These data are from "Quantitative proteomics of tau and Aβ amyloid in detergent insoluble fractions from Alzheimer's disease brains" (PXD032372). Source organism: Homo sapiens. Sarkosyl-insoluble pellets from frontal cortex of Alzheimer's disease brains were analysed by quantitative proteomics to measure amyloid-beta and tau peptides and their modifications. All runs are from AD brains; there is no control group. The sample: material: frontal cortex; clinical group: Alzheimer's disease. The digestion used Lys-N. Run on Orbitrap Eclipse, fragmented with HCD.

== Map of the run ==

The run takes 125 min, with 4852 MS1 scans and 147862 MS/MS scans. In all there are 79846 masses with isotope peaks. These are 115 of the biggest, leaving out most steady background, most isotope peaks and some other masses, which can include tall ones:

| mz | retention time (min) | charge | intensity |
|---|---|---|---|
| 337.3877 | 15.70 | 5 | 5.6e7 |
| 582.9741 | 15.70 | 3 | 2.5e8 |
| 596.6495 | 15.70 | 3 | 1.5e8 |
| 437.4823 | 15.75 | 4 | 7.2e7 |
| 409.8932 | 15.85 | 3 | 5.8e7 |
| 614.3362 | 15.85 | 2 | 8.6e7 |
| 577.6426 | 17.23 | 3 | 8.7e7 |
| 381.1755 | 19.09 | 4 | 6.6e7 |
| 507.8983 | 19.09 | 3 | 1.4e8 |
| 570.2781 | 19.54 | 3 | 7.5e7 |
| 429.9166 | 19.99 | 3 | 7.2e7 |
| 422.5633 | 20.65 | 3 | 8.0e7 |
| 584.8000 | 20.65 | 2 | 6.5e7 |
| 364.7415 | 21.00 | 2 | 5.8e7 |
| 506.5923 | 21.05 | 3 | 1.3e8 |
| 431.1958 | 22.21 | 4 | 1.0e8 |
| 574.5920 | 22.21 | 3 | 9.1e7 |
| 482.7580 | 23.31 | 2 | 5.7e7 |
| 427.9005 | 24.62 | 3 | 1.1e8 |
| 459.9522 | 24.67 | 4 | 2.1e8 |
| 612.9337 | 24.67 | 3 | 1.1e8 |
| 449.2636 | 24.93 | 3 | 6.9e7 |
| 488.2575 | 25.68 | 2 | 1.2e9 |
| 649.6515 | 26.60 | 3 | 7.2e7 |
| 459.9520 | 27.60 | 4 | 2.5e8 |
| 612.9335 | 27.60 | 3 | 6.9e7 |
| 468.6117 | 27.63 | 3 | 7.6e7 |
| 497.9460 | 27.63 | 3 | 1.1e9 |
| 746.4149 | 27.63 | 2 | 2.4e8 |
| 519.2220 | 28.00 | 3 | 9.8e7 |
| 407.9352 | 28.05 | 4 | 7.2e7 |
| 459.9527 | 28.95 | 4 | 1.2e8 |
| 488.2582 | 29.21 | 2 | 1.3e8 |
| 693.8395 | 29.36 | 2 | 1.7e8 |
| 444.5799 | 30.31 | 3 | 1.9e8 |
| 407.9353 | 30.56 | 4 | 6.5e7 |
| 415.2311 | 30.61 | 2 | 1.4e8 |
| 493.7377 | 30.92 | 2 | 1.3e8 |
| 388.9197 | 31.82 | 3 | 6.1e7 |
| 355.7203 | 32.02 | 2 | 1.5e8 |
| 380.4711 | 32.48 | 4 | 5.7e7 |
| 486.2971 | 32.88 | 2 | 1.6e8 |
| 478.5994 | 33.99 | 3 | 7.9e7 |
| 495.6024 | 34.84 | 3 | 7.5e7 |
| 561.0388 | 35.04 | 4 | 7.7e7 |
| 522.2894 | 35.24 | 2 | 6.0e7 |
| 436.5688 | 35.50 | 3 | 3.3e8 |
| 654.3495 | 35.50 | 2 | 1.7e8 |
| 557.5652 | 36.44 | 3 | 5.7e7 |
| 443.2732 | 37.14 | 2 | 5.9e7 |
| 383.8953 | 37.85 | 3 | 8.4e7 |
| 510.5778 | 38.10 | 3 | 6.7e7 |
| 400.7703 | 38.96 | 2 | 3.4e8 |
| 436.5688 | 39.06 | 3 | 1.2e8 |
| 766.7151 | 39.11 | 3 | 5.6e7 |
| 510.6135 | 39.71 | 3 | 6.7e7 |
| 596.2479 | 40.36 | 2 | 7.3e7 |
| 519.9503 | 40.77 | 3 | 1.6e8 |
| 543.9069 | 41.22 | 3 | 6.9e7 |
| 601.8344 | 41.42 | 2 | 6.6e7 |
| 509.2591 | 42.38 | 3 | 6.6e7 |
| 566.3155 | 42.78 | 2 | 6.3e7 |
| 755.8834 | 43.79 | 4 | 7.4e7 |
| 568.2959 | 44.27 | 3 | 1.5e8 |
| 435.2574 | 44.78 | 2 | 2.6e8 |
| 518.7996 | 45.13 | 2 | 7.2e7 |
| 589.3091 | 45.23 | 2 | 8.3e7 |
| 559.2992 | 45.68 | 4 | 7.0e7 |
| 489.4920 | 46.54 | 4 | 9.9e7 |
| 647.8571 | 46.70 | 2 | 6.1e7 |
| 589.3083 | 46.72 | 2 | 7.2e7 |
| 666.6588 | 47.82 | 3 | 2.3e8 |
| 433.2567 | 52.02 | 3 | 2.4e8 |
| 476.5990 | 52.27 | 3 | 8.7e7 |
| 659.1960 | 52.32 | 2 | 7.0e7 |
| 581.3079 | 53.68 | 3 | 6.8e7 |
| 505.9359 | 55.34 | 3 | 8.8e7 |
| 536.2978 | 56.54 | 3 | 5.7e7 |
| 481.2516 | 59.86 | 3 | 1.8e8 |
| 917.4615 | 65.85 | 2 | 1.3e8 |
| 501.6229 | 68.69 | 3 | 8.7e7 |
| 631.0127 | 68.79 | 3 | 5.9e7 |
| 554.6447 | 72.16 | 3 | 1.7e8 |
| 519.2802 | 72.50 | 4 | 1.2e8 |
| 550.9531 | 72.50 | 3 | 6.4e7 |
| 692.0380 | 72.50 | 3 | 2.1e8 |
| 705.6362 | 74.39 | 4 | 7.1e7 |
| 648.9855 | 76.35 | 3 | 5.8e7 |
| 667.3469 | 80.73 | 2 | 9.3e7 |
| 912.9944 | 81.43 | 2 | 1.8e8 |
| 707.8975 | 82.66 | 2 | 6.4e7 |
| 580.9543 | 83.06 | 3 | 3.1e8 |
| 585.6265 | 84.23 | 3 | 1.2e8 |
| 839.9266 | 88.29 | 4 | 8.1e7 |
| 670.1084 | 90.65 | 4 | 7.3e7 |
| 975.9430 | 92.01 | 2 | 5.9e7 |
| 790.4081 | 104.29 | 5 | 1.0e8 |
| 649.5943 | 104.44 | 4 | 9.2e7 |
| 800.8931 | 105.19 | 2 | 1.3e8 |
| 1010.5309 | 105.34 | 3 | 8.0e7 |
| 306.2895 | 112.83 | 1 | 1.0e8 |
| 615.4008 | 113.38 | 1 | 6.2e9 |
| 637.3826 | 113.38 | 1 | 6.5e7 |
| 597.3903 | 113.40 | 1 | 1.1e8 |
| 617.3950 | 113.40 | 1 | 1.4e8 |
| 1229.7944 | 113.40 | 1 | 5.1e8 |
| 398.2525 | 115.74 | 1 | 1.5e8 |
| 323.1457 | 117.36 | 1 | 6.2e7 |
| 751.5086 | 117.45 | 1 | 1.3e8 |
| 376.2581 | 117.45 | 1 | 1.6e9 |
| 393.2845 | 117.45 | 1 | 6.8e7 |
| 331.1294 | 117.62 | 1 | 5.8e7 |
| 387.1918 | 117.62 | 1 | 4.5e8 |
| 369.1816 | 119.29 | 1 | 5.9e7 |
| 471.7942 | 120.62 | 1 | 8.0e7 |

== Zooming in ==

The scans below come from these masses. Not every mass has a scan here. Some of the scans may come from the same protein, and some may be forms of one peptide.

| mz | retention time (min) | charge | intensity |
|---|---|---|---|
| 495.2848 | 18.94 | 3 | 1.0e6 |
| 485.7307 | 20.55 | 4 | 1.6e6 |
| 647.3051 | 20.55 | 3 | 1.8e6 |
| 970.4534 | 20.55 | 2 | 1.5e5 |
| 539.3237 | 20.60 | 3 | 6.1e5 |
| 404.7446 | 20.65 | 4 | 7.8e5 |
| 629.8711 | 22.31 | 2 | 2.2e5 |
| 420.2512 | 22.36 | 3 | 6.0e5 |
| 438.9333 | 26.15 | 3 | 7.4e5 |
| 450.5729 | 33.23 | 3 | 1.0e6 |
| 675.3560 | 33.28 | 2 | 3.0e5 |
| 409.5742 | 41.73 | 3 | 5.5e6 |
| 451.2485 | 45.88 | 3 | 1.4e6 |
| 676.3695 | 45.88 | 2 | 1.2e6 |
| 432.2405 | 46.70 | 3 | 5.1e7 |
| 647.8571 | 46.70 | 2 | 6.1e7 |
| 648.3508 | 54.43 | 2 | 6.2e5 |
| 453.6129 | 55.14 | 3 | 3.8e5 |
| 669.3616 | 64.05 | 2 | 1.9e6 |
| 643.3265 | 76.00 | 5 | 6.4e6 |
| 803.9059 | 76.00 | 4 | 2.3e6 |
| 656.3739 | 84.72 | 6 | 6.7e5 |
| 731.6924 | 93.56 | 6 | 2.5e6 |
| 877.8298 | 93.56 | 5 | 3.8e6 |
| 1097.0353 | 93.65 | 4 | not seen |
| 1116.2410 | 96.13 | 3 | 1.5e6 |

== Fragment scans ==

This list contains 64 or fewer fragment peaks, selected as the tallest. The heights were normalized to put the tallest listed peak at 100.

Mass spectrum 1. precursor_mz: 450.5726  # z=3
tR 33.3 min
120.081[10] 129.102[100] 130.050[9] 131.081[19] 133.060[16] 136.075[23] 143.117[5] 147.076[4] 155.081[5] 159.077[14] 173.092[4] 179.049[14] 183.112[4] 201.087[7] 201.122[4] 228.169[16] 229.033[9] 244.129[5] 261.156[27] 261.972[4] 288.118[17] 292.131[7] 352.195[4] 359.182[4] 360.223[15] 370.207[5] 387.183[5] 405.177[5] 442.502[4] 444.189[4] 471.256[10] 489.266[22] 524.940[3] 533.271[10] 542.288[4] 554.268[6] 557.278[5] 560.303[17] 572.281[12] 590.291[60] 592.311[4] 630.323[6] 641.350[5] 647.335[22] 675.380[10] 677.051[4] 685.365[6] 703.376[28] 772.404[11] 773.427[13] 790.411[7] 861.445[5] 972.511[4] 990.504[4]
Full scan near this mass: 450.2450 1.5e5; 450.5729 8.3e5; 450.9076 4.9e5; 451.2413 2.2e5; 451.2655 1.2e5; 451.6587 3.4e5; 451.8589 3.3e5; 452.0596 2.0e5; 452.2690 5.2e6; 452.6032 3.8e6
Assignments: 133.060: y1 +N; 261.156: y2 +K; 131.081: y2++; 360.223: y3 +V; 489.266: y4 +E; 560.303: y5 +A; 647.335: y6 +S; 370.207: b4; 533.271: b5 +Y; 590.291: b6 +G; 703.376: b7 +L; 352.195: b7++; 790.411: b8 +S; 861.445: b9 +A; 244.129: y2-NH3; 471.256: y4-H2O; 542.288: y5-H2O; 572.281: b6-H2O; 685.365: b7-H2O; 772.404: b8-H2O; 675.380: a7; 155.081: int GP; 159.077: int SA; 173.092: int AE-CO; 183.112: int LS-H2O; 201.087: int AE; 201.122: int LS; 228.169: int VK; 288.118: int SAE; 405.177: int GPSY; 136.075: Y immonium
Assignment: KGPSYGLSAEVKN, 99%
Protein: Calponin-3 (CNN3, Q15417) (or a close relative)

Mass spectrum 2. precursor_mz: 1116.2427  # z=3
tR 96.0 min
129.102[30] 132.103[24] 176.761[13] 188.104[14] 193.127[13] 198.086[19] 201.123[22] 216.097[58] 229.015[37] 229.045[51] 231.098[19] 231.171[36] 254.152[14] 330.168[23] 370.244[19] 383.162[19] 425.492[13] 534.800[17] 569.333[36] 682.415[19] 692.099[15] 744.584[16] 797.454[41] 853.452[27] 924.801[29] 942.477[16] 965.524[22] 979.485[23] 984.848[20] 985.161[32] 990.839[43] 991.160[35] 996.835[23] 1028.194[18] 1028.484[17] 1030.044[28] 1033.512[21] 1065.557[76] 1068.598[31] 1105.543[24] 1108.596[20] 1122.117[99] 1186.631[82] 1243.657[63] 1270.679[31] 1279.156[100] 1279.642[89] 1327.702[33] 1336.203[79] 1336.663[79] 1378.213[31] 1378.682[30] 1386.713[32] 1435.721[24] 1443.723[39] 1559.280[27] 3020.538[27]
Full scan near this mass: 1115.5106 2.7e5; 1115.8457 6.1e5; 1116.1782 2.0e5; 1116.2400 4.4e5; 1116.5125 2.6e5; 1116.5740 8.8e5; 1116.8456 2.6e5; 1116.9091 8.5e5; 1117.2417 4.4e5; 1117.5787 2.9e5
Assignments: 132.103: y1 +L; 231.171: y2 +V; 370.244: b3 +KQL; 569.333: b5 +AQ; 682.415: b6 +I; 797.454: b7 +D; 1068.598: b10 +GTL; 534.800: b10++; 965.524: b17++; 1030.044: b18++ +E; 1065.557: b19++ +A; 1122.117: b20++ +L; 1186.631: b21++ +E; 1243.657: b22++ +N; 1279.156: b23++ +A; 1336.203: b24++ +N; 1386.713: b25++ +T; 1443.723: b26++ +N; 1378.213: b25-NH3++; 188.104: int NT-CO; 198.086: int NT-H2O; 201.123: int LS; 216.097: int NT; 231.098: int TE; 330.168: int TEV
Assignment: KQLAQIDGTLSTIEFQREALENANTNTEVL, 99%
Protein: Charged multivesicular body protein 4b (CHMP4B, Q9H444)

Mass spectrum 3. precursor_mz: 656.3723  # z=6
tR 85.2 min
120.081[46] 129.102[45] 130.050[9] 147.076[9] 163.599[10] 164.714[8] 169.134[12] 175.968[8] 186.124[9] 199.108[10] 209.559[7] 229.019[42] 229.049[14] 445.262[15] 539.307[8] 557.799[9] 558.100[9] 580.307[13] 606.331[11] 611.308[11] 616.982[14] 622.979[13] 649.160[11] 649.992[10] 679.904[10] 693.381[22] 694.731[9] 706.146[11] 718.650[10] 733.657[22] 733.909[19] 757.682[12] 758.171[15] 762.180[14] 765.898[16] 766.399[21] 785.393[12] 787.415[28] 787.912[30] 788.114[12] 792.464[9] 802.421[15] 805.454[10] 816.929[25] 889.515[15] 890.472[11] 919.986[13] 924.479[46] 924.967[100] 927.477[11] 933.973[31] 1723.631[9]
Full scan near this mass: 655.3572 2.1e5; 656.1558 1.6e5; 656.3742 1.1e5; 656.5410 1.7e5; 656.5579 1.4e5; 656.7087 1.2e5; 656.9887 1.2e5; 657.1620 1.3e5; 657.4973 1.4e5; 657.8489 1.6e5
Assignments: 580.307: y4; 792.464: y6 +VI; 889.515: y7 +P; 445.262: y7++; 787.415: b12++; 120.081: b2-H2O++; 787.912: b12++ 13C
Assignment: KQRRTFEQRVEDVRLIREQHPTKIPVIIERY, 60% or anything else, 40%
Protein: Microtubule-associated protein 1 light chain 3 beta 2 (MAP1LC3B2, A6NCE7) (or a close relative), if the peptide is right

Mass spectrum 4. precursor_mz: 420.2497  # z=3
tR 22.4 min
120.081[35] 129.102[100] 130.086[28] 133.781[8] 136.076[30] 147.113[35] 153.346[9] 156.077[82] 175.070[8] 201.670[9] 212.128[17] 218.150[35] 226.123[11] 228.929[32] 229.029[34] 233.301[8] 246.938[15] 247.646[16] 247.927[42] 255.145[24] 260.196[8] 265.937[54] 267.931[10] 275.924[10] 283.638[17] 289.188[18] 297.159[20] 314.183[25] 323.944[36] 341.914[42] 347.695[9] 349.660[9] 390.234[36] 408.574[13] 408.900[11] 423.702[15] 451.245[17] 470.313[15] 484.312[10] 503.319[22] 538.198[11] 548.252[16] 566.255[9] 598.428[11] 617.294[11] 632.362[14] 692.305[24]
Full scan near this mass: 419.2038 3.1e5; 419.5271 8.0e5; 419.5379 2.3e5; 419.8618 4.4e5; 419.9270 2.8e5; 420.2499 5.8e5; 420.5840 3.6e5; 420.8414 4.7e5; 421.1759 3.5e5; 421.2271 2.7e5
Assignments: 147.113: y1 +K; 218.150: y2 +A; 289.188: y3 +A; 390.234: y4 +T; 503.319: y5 +L; 632.362: y6 +E; 297.159: y8+++ +EQ; 129.102: b2++ +KK; 130.086: y1-NH3
Assignment: KKIEQELTAAK, 99%
Protein: Charged multivesicular body protein 4b (CHMP4B, Q9H444)

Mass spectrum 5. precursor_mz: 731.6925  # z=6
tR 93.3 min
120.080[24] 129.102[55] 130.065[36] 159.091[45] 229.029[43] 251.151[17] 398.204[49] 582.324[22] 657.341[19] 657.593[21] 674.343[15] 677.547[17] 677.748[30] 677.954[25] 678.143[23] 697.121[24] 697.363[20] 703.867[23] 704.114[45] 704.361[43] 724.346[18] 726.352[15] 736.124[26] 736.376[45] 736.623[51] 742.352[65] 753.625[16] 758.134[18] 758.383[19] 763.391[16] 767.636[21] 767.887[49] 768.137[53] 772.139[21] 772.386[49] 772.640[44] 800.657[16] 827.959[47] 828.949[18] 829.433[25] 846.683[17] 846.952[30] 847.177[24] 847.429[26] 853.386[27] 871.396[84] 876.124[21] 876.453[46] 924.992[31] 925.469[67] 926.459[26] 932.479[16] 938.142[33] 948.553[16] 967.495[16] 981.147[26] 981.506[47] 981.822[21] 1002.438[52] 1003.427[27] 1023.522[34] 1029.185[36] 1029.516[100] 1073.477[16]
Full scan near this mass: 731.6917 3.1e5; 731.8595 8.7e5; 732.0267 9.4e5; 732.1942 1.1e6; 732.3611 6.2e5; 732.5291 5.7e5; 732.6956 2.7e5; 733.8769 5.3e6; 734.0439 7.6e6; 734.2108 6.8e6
Assignments: 398.204: y3 +HLE; 582.324: y5 +AL; 742.352: y6 +C(cam); 871.396: y7 +E; 1002.438: y8 +M; 1073.477: y9 +A; 827.959: b14++; 948.553: b16++ +IK; 876.124: b22+++; 938.142: b23+++ +W; 1029.185: b26+++ +ESG; 724.346: y6-H2O; 853.386: y7-H2O; 120.080: F immonium; 159.091: W immonium; 876.453: b22+++ 13C; 1029.516: b26+++ 13C
Assignment: KLQNQRGGRIFLQDIKKPDC(cam)DDWESGLNAMEC(cam)ALHLE, 90%
Protein: Ferritin heavy chain (FTH1, P02794)

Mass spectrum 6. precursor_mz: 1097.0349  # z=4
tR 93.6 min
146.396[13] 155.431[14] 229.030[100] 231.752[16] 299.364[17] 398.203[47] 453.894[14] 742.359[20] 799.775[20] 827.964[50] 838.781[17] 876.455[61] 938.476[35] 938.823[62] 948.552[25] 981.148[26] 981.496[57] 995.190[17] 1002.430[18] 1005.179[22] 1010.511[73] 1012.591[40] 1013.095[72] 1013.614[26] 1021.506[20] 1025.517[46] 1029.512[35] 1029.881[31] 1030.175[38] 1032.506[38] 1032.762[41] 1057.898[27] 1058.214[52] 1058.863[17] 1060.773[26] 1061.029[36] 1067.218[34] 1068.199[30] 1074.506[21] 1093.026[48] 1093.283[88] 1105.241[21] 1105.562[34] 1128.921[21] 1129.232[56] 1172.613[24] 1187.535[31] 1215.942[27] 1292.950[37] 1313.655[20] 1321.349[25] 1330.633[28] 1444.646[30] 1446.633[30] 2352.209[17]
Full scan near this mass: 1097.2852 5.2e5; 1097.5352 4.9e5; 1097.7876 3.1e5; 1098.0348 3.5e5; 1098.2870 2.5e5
The same neutral mass as scan 5, at another charge and at about the same time. The peaks in common include that scan's b14++, b16++, y3, y6 and y8.
Assignments: 398.203: y3 +HLE; 742.359: y6 +C(cam)AL; 1002.430: y8 +ME; 1187.535: y10 +NA; 1444.646: y13 +SGL; 827.964: b14++; 948.552: b16++ +IK; 1012.591: b17++ +K; 1313.655: b22++; 981.148: b24+++ +WE; 1013.095: b17++ 13C
Assignment: KLQNQRGGRIFLQDIKKPDC(cam)DDWESGLNAMEC(cam)ALHLE, 90%
Protein: Ferritin heavy chain (FTH1, P02794)

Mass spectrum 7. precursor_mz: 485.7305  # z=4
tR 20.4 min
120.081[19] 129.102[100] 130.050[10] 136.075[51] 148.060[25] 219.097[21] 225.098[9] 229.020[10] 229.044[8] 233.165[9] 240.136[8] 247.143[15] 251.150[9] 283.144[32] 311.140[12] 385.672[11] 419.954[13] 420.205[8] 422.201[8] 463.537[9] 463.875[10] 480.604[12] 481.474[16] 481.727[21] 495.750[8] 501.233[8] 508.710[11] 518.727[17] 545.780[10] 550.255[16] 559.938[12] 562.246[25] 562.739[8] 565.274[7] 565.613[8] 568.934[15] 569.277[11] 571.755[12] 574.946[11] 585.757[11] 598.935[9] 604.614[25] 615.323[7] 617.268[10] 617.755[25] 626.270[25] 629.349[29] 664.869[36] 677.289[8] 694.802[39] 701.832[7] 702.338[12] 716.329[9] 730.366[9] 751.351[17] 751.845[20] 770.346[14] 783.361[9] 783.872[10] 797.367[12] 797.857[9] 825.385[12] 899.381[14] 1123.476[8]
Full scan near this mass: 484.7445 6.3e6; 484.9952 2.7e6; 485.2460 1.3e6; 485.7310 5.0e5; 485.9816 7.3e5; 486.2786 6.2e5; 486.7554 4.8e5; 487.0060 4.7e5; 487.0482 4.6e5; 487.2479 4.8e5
Assignments: 148.060: y1 +E; 219.097: y2 +A; 770.346: y6; 385.672: y6++; 899.381: y7 +E; 518.727: y8++ +H; 1123.476: y9 +S; 562.246: y9++; 626.270: y10++ +Q; 694.802: y11++ +H; 463.537: y11+++; 751.351: y12++ +L; 501.233: y12+++; 550.255: y13+++ +F; 604.614: y14+++ +Y; 130.050: y1-H2O; 617.268: y10-H2O++; 617.755: y10-NH3++; 422.201: b3-NH3; 783.872: b12-H2O++; 481.474: parent-NH3++++; 225.098: int SH; 251.150: int LH; 283.144: int YF-CO; 311.140: int YF; 120.081: F immonium; 136.075: Y immonium; 463.875: y11+++ 13C; 481.727: parent-NH3++++ 13C
Assignment: KYFLHQSHEEREHAE, 99%
Protein: Ferritin heavy chain (FTH1, P02794)

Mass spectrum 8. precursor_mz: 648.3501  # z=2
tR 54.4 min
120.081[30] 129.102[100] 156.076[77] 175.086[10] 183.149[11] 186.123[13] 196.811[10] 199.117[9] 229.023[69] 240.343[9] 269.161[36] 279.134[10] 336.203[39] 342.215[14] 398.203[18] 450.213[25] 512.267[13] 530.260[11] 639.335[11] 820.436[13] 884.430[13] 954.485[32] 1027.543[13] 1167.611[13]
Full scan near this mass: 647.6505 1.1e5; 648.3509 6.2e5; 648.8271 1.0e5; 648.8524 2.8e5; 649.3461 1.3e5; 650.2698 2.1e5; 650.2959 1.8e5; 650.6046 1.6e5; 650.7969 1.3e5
Assignments: 156.076: y1 +H; 269.161: y2 +L; 398.203: y3 +E; 954.485: y8; 1167.611: y10 +NV; 342.215: b3 +KNV; 1027.543: b9; 639.335: parent-H2O++
Assignment: KNVN(deam)QSLLELH, 55% or KNVNQ(deam)SLLELH, 25% or anything else, 20%
Protein: Ferritin heavy chain (FTH1, P02794) (or a close relative), if the peptide is right

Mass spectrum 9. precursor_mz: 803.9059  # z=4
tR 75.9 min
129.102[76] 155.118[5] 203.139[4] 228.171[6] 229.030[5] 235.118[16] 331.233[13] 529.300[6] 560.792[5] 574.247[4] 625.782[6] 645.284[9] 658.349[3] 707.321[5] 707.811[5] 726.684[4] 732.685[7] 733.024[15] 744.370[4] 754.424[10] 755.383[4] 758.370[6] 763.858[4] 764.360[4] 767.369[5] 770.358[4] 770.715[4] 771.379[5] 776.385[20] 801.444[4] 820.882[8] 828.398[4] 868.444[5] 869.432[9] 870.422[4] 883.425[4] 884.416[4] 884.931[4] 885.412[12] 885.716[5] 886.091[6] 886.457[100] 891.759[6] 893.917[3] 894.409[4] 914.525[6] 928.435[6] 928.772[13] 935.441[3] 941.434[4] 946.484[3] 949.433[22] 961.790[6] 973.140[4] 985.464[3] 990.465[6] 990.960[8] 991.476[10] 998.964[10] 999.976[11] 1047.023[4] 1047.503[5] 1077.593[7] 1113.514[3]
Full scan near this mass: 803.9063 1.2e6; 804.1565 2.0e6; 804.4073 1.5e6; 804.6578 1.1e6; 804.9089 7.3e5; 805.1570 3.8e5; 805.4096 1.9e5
Assignments: 203.139: y2 +AI; 331.233: y3 +K; 801.444: y7; 914.525: y8 +L; 1077.593: y9 +Y; 658.349: y11++ +TH; 990.465: y16++; 1047.023: y17++ +L; 776.385: y19+++ +PH; 529.300: b5; 886.457: b8 +KND; 560.792: b10++ +PH; 828.398: b14++; 884.931: b15++ +I; 999.976: b17++ +ET; 928.435: b23+++; 868.444: b8-H2O; 869.432: b8-NH3; 990.960: b17-H2O++; 991.476: b17-NH3++; 228.171: int VK; 235.118: int PH; 928.772: b23+++ 13C
Assignment: KLATDKNDPHLC(cam)DFIETHYLNEQVKAI, 99%
Protein: Ferritin heavy chain (FTH1, P02794)

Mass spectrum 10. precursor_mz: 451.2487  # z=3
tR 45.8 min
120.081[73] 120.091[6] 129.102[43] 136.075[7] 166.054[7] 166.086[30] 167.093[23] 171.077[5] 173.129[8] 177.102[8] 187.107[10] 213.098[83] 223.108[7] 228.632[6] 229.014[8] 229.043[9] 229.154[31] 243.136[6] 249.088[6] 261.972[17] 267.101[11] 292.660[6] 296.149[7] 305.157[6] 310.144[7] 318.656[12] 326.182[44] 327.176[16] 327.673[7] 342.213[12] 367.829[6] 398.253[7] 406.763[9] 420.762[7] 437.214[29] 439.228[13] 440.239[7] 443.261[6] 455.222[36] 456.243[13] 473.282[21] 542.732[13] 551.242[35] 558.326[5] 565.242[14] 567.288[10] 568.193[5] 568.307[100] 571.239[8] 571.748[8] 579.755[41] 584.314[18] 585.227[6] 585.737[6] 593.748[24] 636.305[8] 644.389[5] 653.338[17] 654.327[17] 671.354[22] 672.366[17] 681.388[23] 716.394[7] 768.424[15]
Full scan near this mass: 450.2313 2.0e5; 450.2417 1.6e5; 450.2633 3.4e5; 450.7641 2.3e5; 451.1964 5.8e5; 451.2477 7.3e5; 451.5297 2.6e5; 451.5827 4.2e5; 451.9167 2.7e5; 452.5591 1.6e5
Assignments: 213.098: y1 +H(cam); 326.182: y2 +L; 455.222: y3 +E; 568.307: y4 +L; 681.388: y5 +L; 768.424: y6 +S; 342.213: b3 +KNV; 228.632: b4++ +N; 584.314: b5 +Q; 292.660: b5++; 671.354: b6 +S; 437.214: y3-H2O; 439.228: b4-NH3; 567.288: b5-NH3; 653.338: b6-H2O; 327.176: b6-H2O++; 243.136: int LE
Assignment: KNVNQSLLELH(cam), 75% or anything else, 25%
Protein: Ferritin heavy chain (FTH1, P02794) (or a close relative), if the peptide is right

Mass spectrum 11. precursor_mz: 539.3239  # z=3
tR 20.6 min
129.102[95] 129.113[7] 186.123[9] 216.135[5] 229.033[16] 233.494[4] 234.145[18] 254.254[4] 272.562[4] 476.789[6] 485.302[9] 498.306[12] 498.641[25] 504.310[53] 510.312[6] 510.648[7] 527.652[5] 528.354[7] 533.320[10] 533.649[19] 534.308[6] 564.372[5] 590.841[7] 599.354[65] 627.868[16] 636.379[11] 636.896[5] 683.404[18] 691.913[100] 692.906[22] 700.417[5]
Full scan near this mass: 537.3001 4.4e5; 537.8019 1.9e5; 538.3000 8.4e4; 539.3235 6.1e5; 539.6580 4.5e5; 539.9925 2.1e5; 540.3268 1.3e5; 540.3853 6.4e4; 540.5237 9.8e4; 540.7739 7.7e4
Assignments: 234.145: y2 +KS; 485.302: b8++; 599.354: b10++ +ID; 627.868: b11++ +G; 691.913: b12++ +K; 216.135: y2-H2O; 476.789: b8-NH3++; 590.841: b10-NH3++; 683.404: b12-NH3++; 533.320: parent-H2O+++; 533.649: parent-NH3+++; 186.123: int GK; 129.113: R immonium
Assignment: KRRTVSLQIDGKKS, 90%
Protein: GTP-binding protein Di-Ras2 (DIRAS2, Q96HU8)

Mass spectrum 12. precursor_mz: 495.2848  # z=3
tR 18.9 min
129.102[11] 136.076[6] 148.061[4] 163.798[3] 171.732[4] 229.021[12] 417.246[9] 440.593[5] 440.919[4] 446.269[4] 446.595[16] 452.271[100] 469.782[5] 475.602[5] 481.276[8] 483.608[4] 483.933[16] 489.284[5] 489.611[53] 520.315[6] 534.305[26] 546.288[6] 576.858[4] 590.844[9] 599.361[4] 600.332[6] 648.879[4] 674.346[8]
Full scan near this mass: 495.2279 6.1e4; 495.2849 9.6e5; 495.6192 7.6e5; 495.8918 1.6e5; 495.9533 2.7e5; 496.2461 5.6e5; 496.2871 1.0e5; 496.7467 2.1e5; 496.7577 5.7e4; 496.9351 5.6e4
Assignments: 148.061: y1 +E; 417.246: y3 +LR; 546.288: y4 +E; 674.346: y5 +Q; 600.332: y9++; 469.782: b7++; 534.305: b8++ +E; 590.844: b9++ +L; 489.284: parent-H2O+++; 489.611: parent-NH3+++
Assignment: KRRLQQQELRE, 99%
Protein: Kinesin-like protein KIF2A (KIF2A, O00139)

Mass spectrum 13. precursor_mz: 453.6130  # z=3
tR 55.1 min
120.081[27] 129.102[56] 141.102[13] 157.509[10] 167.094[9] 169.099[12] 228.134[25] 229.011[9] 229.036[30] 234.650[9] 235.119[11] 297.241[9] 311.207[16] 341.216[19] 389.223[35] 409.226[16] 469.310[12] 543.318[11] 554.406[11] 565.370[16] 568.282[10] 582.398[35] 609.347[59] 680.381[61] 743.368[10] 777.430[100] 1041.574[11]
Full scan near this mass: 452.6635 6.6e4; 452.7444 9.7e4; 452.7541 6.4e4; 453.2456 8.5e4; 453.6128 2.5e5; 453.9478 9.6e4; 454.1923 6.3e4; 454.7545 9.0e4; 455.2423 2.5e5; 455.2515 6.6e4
Assignments: 409.226: y3 +RPH; 609.347: y5 +SL; 680.381: y6 +A; 777.430: y7 +P; 389.223: y7++; 469.310: b4; 582.398: b5 +L; 235.119: y2-H2O; 565.370: b5-NH3; 228.134: int LN; 341.216: int LLN
Assignment: KLLNLPASLRPH, 90%
Protein: Isoform 2 of Trafficking protein particle complex subunit 9 (TRAPPC9, Q96Q05-2) (or a close relative)

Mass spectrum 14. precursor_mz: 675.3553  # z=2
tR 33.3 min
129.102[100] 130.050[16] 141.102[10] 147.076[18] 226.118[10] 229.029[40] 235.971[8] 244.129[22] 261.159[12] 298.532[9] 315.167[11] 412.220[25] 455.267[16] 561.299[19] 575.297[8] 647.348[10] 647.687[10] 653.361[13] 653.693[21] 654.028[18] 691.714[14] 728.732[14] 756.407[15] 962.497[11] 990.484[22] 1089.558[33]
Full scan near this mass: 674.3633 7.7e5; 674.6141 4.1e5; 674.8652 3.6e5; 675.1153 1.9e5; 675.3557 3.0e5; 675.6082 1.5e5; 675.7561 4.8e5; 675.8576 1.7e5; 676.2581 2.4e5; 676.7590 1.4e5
Assignments: 261.159: y2 +KN; 647.348: y6; 990.484: b10; 1089.558: b11 +V; 244.129: y2-NH3; 315.167: y6-H2O++; 962.497: y9-H2O
Assignment: KGPSYGLSAEVKN, 90%
Protein: Calponin-3 (CNN3, Q15417) (or a close relative)

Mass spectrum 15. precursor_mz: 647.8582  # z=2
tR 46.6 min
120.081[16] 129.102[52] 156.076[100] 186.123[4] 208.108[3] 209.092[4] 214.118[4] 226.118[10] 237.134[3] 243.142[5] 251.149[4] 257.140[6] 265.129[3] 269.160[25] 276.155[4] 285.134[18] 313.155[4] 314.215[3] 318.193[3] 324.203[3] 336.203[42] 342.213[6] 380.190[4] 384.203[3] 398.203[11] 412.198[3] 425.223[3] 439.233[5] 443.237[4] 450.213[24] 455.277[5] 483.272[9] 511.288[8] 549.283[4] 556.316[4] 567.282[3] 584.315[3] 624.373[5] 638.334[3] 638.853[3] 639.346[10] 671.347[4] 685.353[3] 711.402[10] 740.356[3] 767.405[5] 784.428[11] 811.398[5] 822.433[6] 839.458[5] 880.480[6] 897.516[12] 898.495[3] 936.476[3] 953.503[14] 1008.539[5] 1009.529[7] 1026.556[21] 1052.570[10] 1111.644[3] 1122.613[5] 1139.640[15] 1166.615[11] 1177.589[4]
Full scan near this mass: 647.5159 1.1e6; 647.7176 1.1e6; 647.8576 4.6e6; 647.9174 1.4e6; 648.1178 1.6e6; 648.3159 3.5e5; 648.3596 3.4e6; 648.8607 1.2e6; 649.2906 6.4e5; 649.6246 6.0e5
Assignments: 156.076: y1 +H; 269.160: y2 +L; 398.203: y3 +E; 511.288: y4 +L; 624.373: y5 +L; 711.402: y6 +S; 839.458: y7 +Q; 953.503: y8 +N; 1052.570: y9 +V; 1166.615: y10 +N; 243.142: b2 +KN; 342.213: b3 +V; 584.315: b5 +NQ; 671.347: b6 +S; 784.428: b7 +L; 897.516: b8 +L; 1026.556: b9 +E; 1139.640: b10 +L; 251.149: y2-H2O; 380.190: y3-H2O; 822.433: y7-NH3; 936.476: y8-NH3; 226.118: b2-NH3; 324.203: b3-H2O; 439.233: b4-NH3; 567.282: b5-NH3; 767.405: b7-NH3; 384.203: b7-NH3++; 880.480: b8-NH3; 1008.539: b9-H2O; 1009.529: b9-NH3; 1122.613: b10-NH3; 314.215: a3; 556.316: a5; 1111.644: a10; 638.853: parent-H2O++; 639.346: parent-NH3++; 186.123: int NV-CO; 214.118: int NV
Assignment: KNVNQSLLELH, 99%
Protein: Ferritin heavy chain (FTH1, P02794) (or a close relative)

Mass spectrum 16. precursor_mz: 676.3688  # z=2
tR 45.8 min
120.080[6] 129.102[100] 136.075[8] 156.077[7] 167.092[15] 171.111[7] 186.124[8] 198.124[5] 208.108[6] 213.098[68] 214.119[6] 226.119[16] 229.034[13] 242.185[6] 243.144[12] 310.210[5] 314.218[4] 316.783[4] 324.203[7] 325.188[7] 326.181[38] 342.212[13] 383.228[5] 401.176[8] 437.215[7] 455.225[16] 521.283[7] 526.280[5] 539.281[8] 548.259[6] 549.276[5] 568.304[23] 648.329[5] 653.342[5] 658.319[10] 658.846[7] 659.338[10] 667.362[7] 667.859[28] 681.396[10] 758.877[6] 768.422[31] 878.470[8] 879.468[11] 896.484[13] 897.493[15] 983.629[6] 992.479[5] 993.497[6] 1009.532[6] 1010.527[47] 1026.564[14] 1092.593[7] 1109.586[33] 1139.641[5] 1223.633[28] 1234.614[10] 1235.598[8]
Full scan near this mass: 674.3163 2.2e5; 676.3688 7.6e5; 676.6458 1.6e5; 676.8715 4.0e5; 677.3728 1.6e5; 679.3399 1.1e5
Compared with scan 15, the neutral mass is about 57.02 Da heavier. Shared peaks include scan 15's b2, b3, b9 and b10. Moved by the same mass: scan 15's y1 to 213.098, y2 to 326.181, y3 to 455.225, y4 to 568.304, y5 to 681.396.
Assignments: 213.098: y1 +H(cam); 326.181: y2 +L; 455.225: y3 +E; 568.304: y4 +L; 681.396: y5 +L; 768.422: y6 +S; 896.484: y7 +Q; 1010.527: y8 +N; 1109.586: y9 +V; 1223.633: y10 +N; 243.144: b2 +KN; 342.212: b3 +V; 1026.564: b9; 1139.641: b10 +L; 437.215: y3-H2O; 878.470: y7-H2O; 879.468: y7-NH3; 993.497: y8-NH3; 226.119: b2-NH3; 324.203: b3-H2O; 325.188: b3-NH3; 653.342: b6-H2O; 1009.532: b9-NH3; 314.218: a3; 667.362: parent-H2O++; 667.859: parent-NH3++; 186.124: int NV-CO; 214.119: int NV; 897.493: y7 13C
Assignment: KNVNQSLLELH(cam), 90%
Protein: Ferritin heavy chain (FTH1, P02794) (or a close relative)

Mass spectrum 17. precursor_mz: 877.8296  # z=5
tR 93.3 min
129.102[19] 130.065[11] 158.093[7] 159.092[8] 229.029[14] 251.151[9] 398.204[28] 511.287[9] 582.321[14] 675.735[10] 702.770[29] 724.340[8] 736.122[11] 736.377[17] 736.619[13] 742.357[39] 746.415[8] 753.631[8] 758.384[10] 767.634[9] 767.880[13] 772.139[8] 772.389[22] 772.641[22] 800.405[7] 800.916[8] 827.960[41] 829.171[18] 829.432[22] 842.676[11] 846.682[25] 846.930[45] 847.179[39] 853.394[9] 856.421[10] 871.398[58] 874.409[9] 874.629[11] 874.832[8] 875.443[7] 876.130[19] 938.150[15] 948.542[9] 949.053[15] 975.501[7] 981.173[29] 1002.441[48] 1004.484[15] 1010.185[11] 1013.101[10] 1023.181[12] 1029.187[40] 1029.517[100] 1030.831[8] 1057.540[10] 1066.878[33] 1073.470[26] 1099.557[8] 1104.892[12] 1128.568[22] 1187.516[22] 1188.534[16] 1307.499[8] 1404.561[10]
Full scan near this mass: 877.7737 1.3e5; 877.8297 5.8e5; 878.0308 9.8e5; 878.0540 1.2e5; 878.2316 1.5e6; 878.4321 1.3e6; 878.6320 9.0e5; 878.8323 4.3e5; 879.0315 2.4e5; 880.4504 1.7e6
The same neutral mass as scan 5, in a different charge state and at about the same time. Shared peaks include scan 5's b23+++, b26+++, y3, y5, y6, y7, y8 and y9.
Assignments: 398.204: y3 +HLE; 511.287: y4 +L; 582.321: y5 +A; 742.357: y6 +C(cam); 871.398: y7 +E; 1002.441: y8 +M; 1073.470: y9 +A; 1187.516: y10 +N; 827.960: b14++; 948.542: b16++ +IK; 876.130: b22+++; 938.150: b23+++ +W; 981.173: b24+++ +E; 1010.185: b25+++ +S; 1029.187: b26+++ +G; 1066.878: b27+++ +L; 1104.892: b28+++ +N; 1128.568: b29+++ +A; 724.340: y6-H2O; 853.394: y7-H2O; 251.151: int LH; 159.092: W immonium; 1029.517: b26+++ 13C
Assignment: KLQNQRGGRIFLQDIKKPDC(cam)DDWESGLNAMEC(cam)ALHLE, 90%
Protein: Ferritin heavy chain (FTH1, P02794)

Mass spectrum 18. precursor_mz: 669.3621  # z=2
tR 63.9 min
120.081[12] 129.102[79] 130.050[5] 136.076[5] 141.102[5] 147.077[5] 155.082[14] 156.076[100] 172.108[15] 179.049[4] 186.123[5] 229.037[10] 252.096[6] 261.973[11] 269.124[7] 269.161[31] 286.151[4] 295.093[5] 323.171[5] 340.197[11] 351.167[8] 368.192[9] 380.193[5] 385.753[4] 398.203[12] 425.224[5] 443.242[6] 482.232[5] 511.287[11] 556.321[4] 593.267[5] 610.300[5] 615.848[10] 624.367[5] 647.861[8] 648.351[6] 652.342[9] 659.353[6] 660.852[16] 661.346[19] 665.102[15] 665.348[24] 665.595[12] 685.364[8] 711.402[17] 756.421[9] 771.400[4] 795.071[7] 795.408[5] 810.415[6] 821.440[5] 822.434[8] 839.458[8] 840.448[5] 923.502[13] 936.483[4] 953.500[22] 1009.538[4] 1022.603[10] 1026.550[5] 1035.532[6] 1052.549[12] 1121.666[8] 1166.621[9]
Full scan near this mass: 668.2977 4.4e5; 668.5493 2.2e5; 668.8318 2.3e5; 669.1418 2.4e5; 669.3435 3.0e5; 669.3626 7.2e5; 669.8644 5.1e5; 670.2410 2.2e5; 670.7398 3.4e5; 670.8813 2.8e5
Compared with scan 15, this peptide measures about 43.01 Da heavier. Shared peaks include scan 15's y2, y3, y4, y5, y6, y7, y8 and y10. Moved by the same mass: that scan's b2 to 286.151.
Assignments: 156.076: y1 +H; 269.161: y2 +L; 398.203: y3 +E; 511.287: y4 +L; 624.367: y5 +L; 711.402: y6 +S; 839.458: y7 +Q; 953.500: y8 +N; 1166.621: y10 +NV; 172.108: b1 +(carb)-K; 286.151: b2 +N; 380.193: y3-H2O; 822.434: y7-NH3; 936.483: y8-NH3; 269.124: b2-NH3; 368.192: b3-NH3; 482.232: b4-NH3; 810.415: b7-NH3; 923.502: b8-NH3; 660.852: parent-NH3++
Assignment: (carb)-KNVNQSLLELH, 90%
Protein: Ferritin heavy chain (FTH1, P02794) (or a close relative)

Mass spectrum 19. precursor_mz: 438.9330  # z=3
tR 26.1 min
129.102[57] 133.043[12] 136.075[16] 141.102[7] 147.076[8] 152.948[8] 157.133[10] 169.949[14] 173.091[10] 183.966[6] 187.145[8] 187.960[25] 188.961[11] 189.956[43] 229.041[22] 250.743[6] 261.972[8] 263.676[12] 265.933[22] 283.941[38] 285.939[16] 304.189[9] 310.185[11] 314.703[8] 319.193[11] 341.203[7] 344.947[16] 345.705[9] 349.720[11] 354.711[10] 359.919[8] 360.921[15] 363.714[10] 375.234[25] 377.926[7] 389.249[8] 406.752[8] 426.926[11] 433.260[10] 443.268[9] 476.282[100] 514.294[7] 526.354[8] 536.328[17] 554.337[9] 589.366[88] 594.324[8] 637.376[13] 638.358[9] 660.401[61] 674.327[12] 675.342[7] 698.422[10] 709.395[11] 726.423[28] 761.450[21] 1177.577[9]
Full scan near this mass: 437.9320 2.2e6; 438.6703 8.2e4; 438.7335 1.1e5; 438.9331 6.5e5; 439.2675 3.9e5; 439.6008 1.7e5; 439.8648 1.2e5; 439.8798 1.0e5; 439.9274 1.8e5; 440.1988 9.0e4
Assignments: 375.234: y3 +LRS; 476.282: y4 +T; 589.366: y5 +L; 660.401: y6 +A; 761.450: y7 +T; 554.337: b5; 726.423: b7 +TA; 363.714: b7++; 536.328: b5-H2O; 637.376: b6-H2O; 638.358: b6-NH3; 319.193: b6-H2O++; 709.395: b7-NH3; 354.711: b7-H2O++; 433.260: parent-NH3+++; 173.091: int TA
Assignment: KRAPTTALTLRS, 90%
Protein: SH3 and multiple ankyrin repeat domains protein 2 (SHANK2, Q9UPX8)

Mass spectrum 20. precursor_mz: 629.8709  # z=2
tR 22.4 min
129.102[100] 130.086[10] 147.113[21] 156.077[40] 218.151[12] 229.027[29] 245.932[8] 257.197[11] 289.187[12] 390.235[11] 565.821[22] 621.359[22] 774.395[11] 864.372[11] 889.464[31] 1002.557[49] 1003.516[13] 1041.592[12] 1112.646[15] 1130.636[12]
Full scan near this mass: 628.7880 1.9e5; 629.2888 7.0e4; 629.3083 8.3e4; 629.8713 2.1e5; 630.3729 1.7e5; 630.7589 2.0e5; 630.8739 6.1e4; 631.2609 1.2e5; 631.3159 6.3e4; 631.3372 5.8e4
Same neutral mass as scan 4, at another charge and at about the same time. Shared peaks include that scan's y1, y2, y3 and y4.
Assignments: 147.113: y1 +K; 218.151: y2 +A; 289.187: y3 +A; 390.235: y4 +T; 889.464: y8; 1002.557: y9 +I; 1130.636: y10 +K; 565.821: y10++; 257.197: b2 +KK; 1041.592: b9; 1112.646: b10 +A; 129.102: y1-H2O; 130.086: y1-NH3; 621.359: parent-NH3++
Assignment: KKIEQELTAAK, 99%
Protein: Charged multivesicular body protein 4b (CHMP4B, Q9H444)

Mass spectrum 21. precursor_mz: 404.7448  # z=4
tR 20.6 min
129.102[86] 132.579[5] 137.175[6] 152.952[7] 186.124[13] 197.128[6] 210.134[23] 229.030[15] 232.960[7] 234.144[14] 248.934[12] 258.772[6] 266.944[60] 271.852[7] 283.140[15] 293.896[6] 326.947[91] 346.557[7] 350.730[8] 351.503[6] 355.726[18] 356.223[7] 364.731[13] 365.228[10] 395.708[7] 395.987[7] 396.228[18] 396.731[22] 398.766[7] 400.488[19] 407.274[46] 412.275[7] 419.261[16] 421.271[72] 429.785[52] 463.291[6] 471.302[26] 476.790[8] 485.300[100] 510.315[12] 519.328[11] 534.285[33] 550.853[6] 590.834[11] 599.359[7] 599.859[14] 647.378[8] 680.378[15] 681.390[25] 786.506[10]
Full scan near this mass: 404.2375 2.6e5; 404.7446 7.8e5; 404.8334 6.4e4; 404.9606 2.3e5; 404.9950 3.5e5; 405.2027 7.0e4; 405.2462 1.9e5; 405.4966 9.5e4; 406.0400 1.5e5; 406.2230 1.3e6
Same neutral mass as scan 11, at another charge and at about the same time. The peaks in common include that scan's b8++, b10++ and y2.
Assignments: 234.144: y2 +KS; 419.261: y4 +GK; 210.134: y4++; 534.285: y5 +D; 647.378: y6 +I; 364.731: b6++; 421.271: b7++ +L; 485.300: b8++ +Q; 599.359: b10++ +ID; 355.726: b6-H2O++; 476.790: b8-NH3++; 400.488: parent-NH3++++
Assignment: KRRTVSLQIDGKKS, 90%
Protein: GTP-binding protein Di-Ras2 (DIRAS2, Q96HU8)

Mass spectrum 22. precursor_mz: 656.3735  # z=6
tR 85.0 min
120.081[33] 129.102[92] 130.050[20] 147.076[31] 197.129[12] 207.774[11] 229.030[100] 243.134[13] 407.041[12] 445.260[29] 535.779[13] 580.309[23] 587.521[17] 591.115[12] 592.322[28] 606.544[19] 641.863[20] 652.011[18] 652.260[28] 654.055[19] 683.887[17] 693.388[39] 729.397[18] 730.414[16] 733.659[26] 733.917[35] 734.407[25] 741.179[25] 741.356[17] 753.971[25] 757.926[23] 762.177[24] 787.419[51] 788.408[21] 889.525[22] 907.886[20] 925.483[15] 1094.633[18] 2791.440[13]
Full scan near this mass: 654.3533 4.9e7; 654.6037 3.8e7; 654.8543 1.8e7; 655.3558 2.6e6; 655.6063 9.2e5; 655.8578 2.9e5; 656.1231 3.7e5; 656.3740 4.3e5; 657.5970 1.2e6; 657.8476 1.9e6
Assignments: 580.309: y4; 693.388: y5 +I; 889.525: y7 +PV; 445.260: y7++; 787.419: b12++; 120.081: b2-H2O++
Assignment: KQRRTFEQRVEDVRLIREQHPTKIPVIIERY, 60% or anything else, 40%
Protein: Microtubule-associated protein 1 light chain 3 beta 2 (MAP1LC3B2, A6NCE7) (or a close relative), if the peptide is right

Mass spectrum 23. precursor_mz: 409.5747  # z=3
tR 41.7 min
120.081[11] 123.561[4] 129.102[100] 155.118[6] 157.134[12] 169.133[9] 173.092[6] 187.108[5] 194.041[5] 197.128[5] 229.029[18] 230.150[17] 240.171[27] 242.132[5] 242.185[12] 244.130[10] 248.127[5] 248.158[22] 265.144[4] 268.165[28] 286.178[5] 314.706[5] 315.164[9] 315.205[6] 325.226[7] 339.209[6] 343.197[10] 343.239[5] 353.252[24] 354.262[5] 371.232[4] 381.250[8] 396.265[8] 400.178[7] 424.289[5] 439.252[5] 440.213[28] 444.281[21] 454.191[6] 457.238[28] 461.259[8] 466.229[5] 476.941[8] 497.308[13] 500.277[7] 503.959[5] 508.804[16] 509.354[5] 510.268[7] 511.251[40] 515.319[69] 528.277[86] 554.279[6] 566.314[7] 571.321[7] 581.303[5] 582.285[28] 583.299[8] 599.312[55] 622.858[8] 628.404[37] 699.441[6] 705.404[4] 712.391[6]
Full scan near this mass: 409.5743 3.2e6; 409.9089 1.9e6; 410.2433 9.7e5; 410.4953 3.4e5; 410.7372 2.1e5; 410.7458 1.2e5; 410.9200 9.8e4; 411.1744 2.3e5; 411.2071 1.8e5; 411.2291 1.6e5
Assignments: 515.319: y5; 628.404: y6 +L; 599.312: b6; 712.391: b7 +L; 248.127: b5-NH3++; 581.303: b6-H2O; 582.285: b6-NH3; 571.321: a6; 371.232: int SLGL
Assignment: KGTPQSLGLNLV, 60% or KADQKGVTIIGP, 15% or anything else, 25%
Protein: Piwi-like protein 2 (PIWIL2, Q8TC59), if the peptide is right

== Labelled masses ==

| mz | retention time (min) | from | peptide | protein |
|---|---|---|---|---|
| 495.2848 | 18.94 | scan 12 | KRRLQQQELRE | KIF2A |
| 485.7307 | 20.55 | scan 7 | KYFLHQSHEEREHAE | FTH1 |
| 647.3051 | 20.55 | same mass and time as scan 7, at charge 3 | KYFLHQSHEEREHAE | FTH1 |
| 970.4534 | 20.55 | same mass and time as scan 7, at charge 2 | KYFLHQSHEEREHAE | FTH1 |
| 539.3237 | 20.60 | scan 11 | KRRTVSLQIDGKKS | DIRAS2 |
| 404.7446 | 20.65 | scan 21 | KRRTVSLQIDGKKS | DIRAS2 |
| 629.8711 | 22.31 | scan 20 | KKIEQELTAAK | CHMP4B |
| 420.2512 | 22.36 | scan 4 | KKIEQELTAAK | CHMP4B |
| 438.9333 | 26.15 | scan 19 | KRAPTTALTLRS | SHANK2 |
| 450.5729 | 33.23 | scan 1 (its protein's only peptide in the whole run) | KGPSYGLSAEVKN | CNN3 (or a close relative) (rests on one peptide) |
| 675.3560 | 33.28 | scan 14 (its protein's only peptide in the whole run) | KGPSYGLSAEVKN | CNN3 (or a close relative) (rests on one peptide) |
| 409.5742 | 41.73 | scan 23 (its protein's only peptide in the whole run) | KGTPQSLGLNLV (uncertain) | PIWIL2, if the peptide is right (rests on one peptide) |
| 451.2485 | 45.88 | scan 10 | KNVNQSLLELH(cam) (uncertain) | FTH1 (or a close relative), if the peptide is right |
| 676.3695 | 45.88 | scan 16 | KNVNQSLLELH(cam) | FTH1 (or a close relative) |
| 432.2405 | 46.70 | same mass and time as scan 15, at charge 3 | KNVNQSLLELH | FTH1 (or a close relative) |
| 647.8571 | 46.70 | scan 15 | KNVNQSLLELH | FTH1 (or a close relative) |
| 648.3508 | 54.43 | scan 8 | KNVN(deam)QSLLELH (uncertain) | FTH1 (or a close relative), if the peptide is right |
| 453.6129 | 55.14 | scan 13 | KLLNLPASLRPH | TRAPPC9 (or a close relative) |
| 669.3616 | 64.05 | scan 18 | (carb)-KNVNQSLLELH | FTH1 (or a close relative) |
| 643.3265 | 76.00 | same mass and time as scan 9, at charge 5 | KLATDKNDPHLC(cam)DFIETHYLNEQVKAI | FTH1 |
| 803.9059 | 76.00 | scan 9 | KLATDKNDPHLC(cam)DFIETHYLNEQVKAI | FTH1 |
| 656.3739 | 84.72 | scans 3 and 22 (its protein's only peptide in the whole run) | KQRRTFEQRVEDVRLIREQHPTKIPVIIERY (uncertain) | MAP1LC3B2 (or a close relative), if the peptide is right (rests on one peptide) |
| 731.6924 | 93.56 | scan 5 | KLQNQRGGRIFLQDIKKPDC(cam)DDWESGLNAMEC(cam)ALHLE | FTH1 |
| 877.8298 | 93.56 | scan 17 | KLQNQRGGRIFLQDIKKPDC(cam)DDWESGLNAMEC(cam)ALHLE | FTH1 |
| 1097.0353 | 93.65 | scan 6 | KLQNQRGGRIFLQDIKKPDC(cam)DDWESGLNAMEC(cam)ALHLE | FTH1 |
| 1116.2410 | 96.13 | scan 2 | KQLAQIDGTLSTIEFQREALENANTNTEVL | CHMP4B |

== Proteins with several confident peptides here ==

- Scans 2, 4 and 20: 2 peptides of Charged multivesicular body protein 4b (CHMP4B, Q9H444). These scans cover residues 45-55 and 77-106 of its 224 residues.
- Scans 5, 6, 7, 9, 15, 16, 17 and 18: 4 peptides of Ferritin heavy chain (FTH1, P02794). These scans cover residues 54-68 and 72-146 of its 183 residues. 1 of the peptides could also come from a close relative. Scans 8 and 10 may belong here too.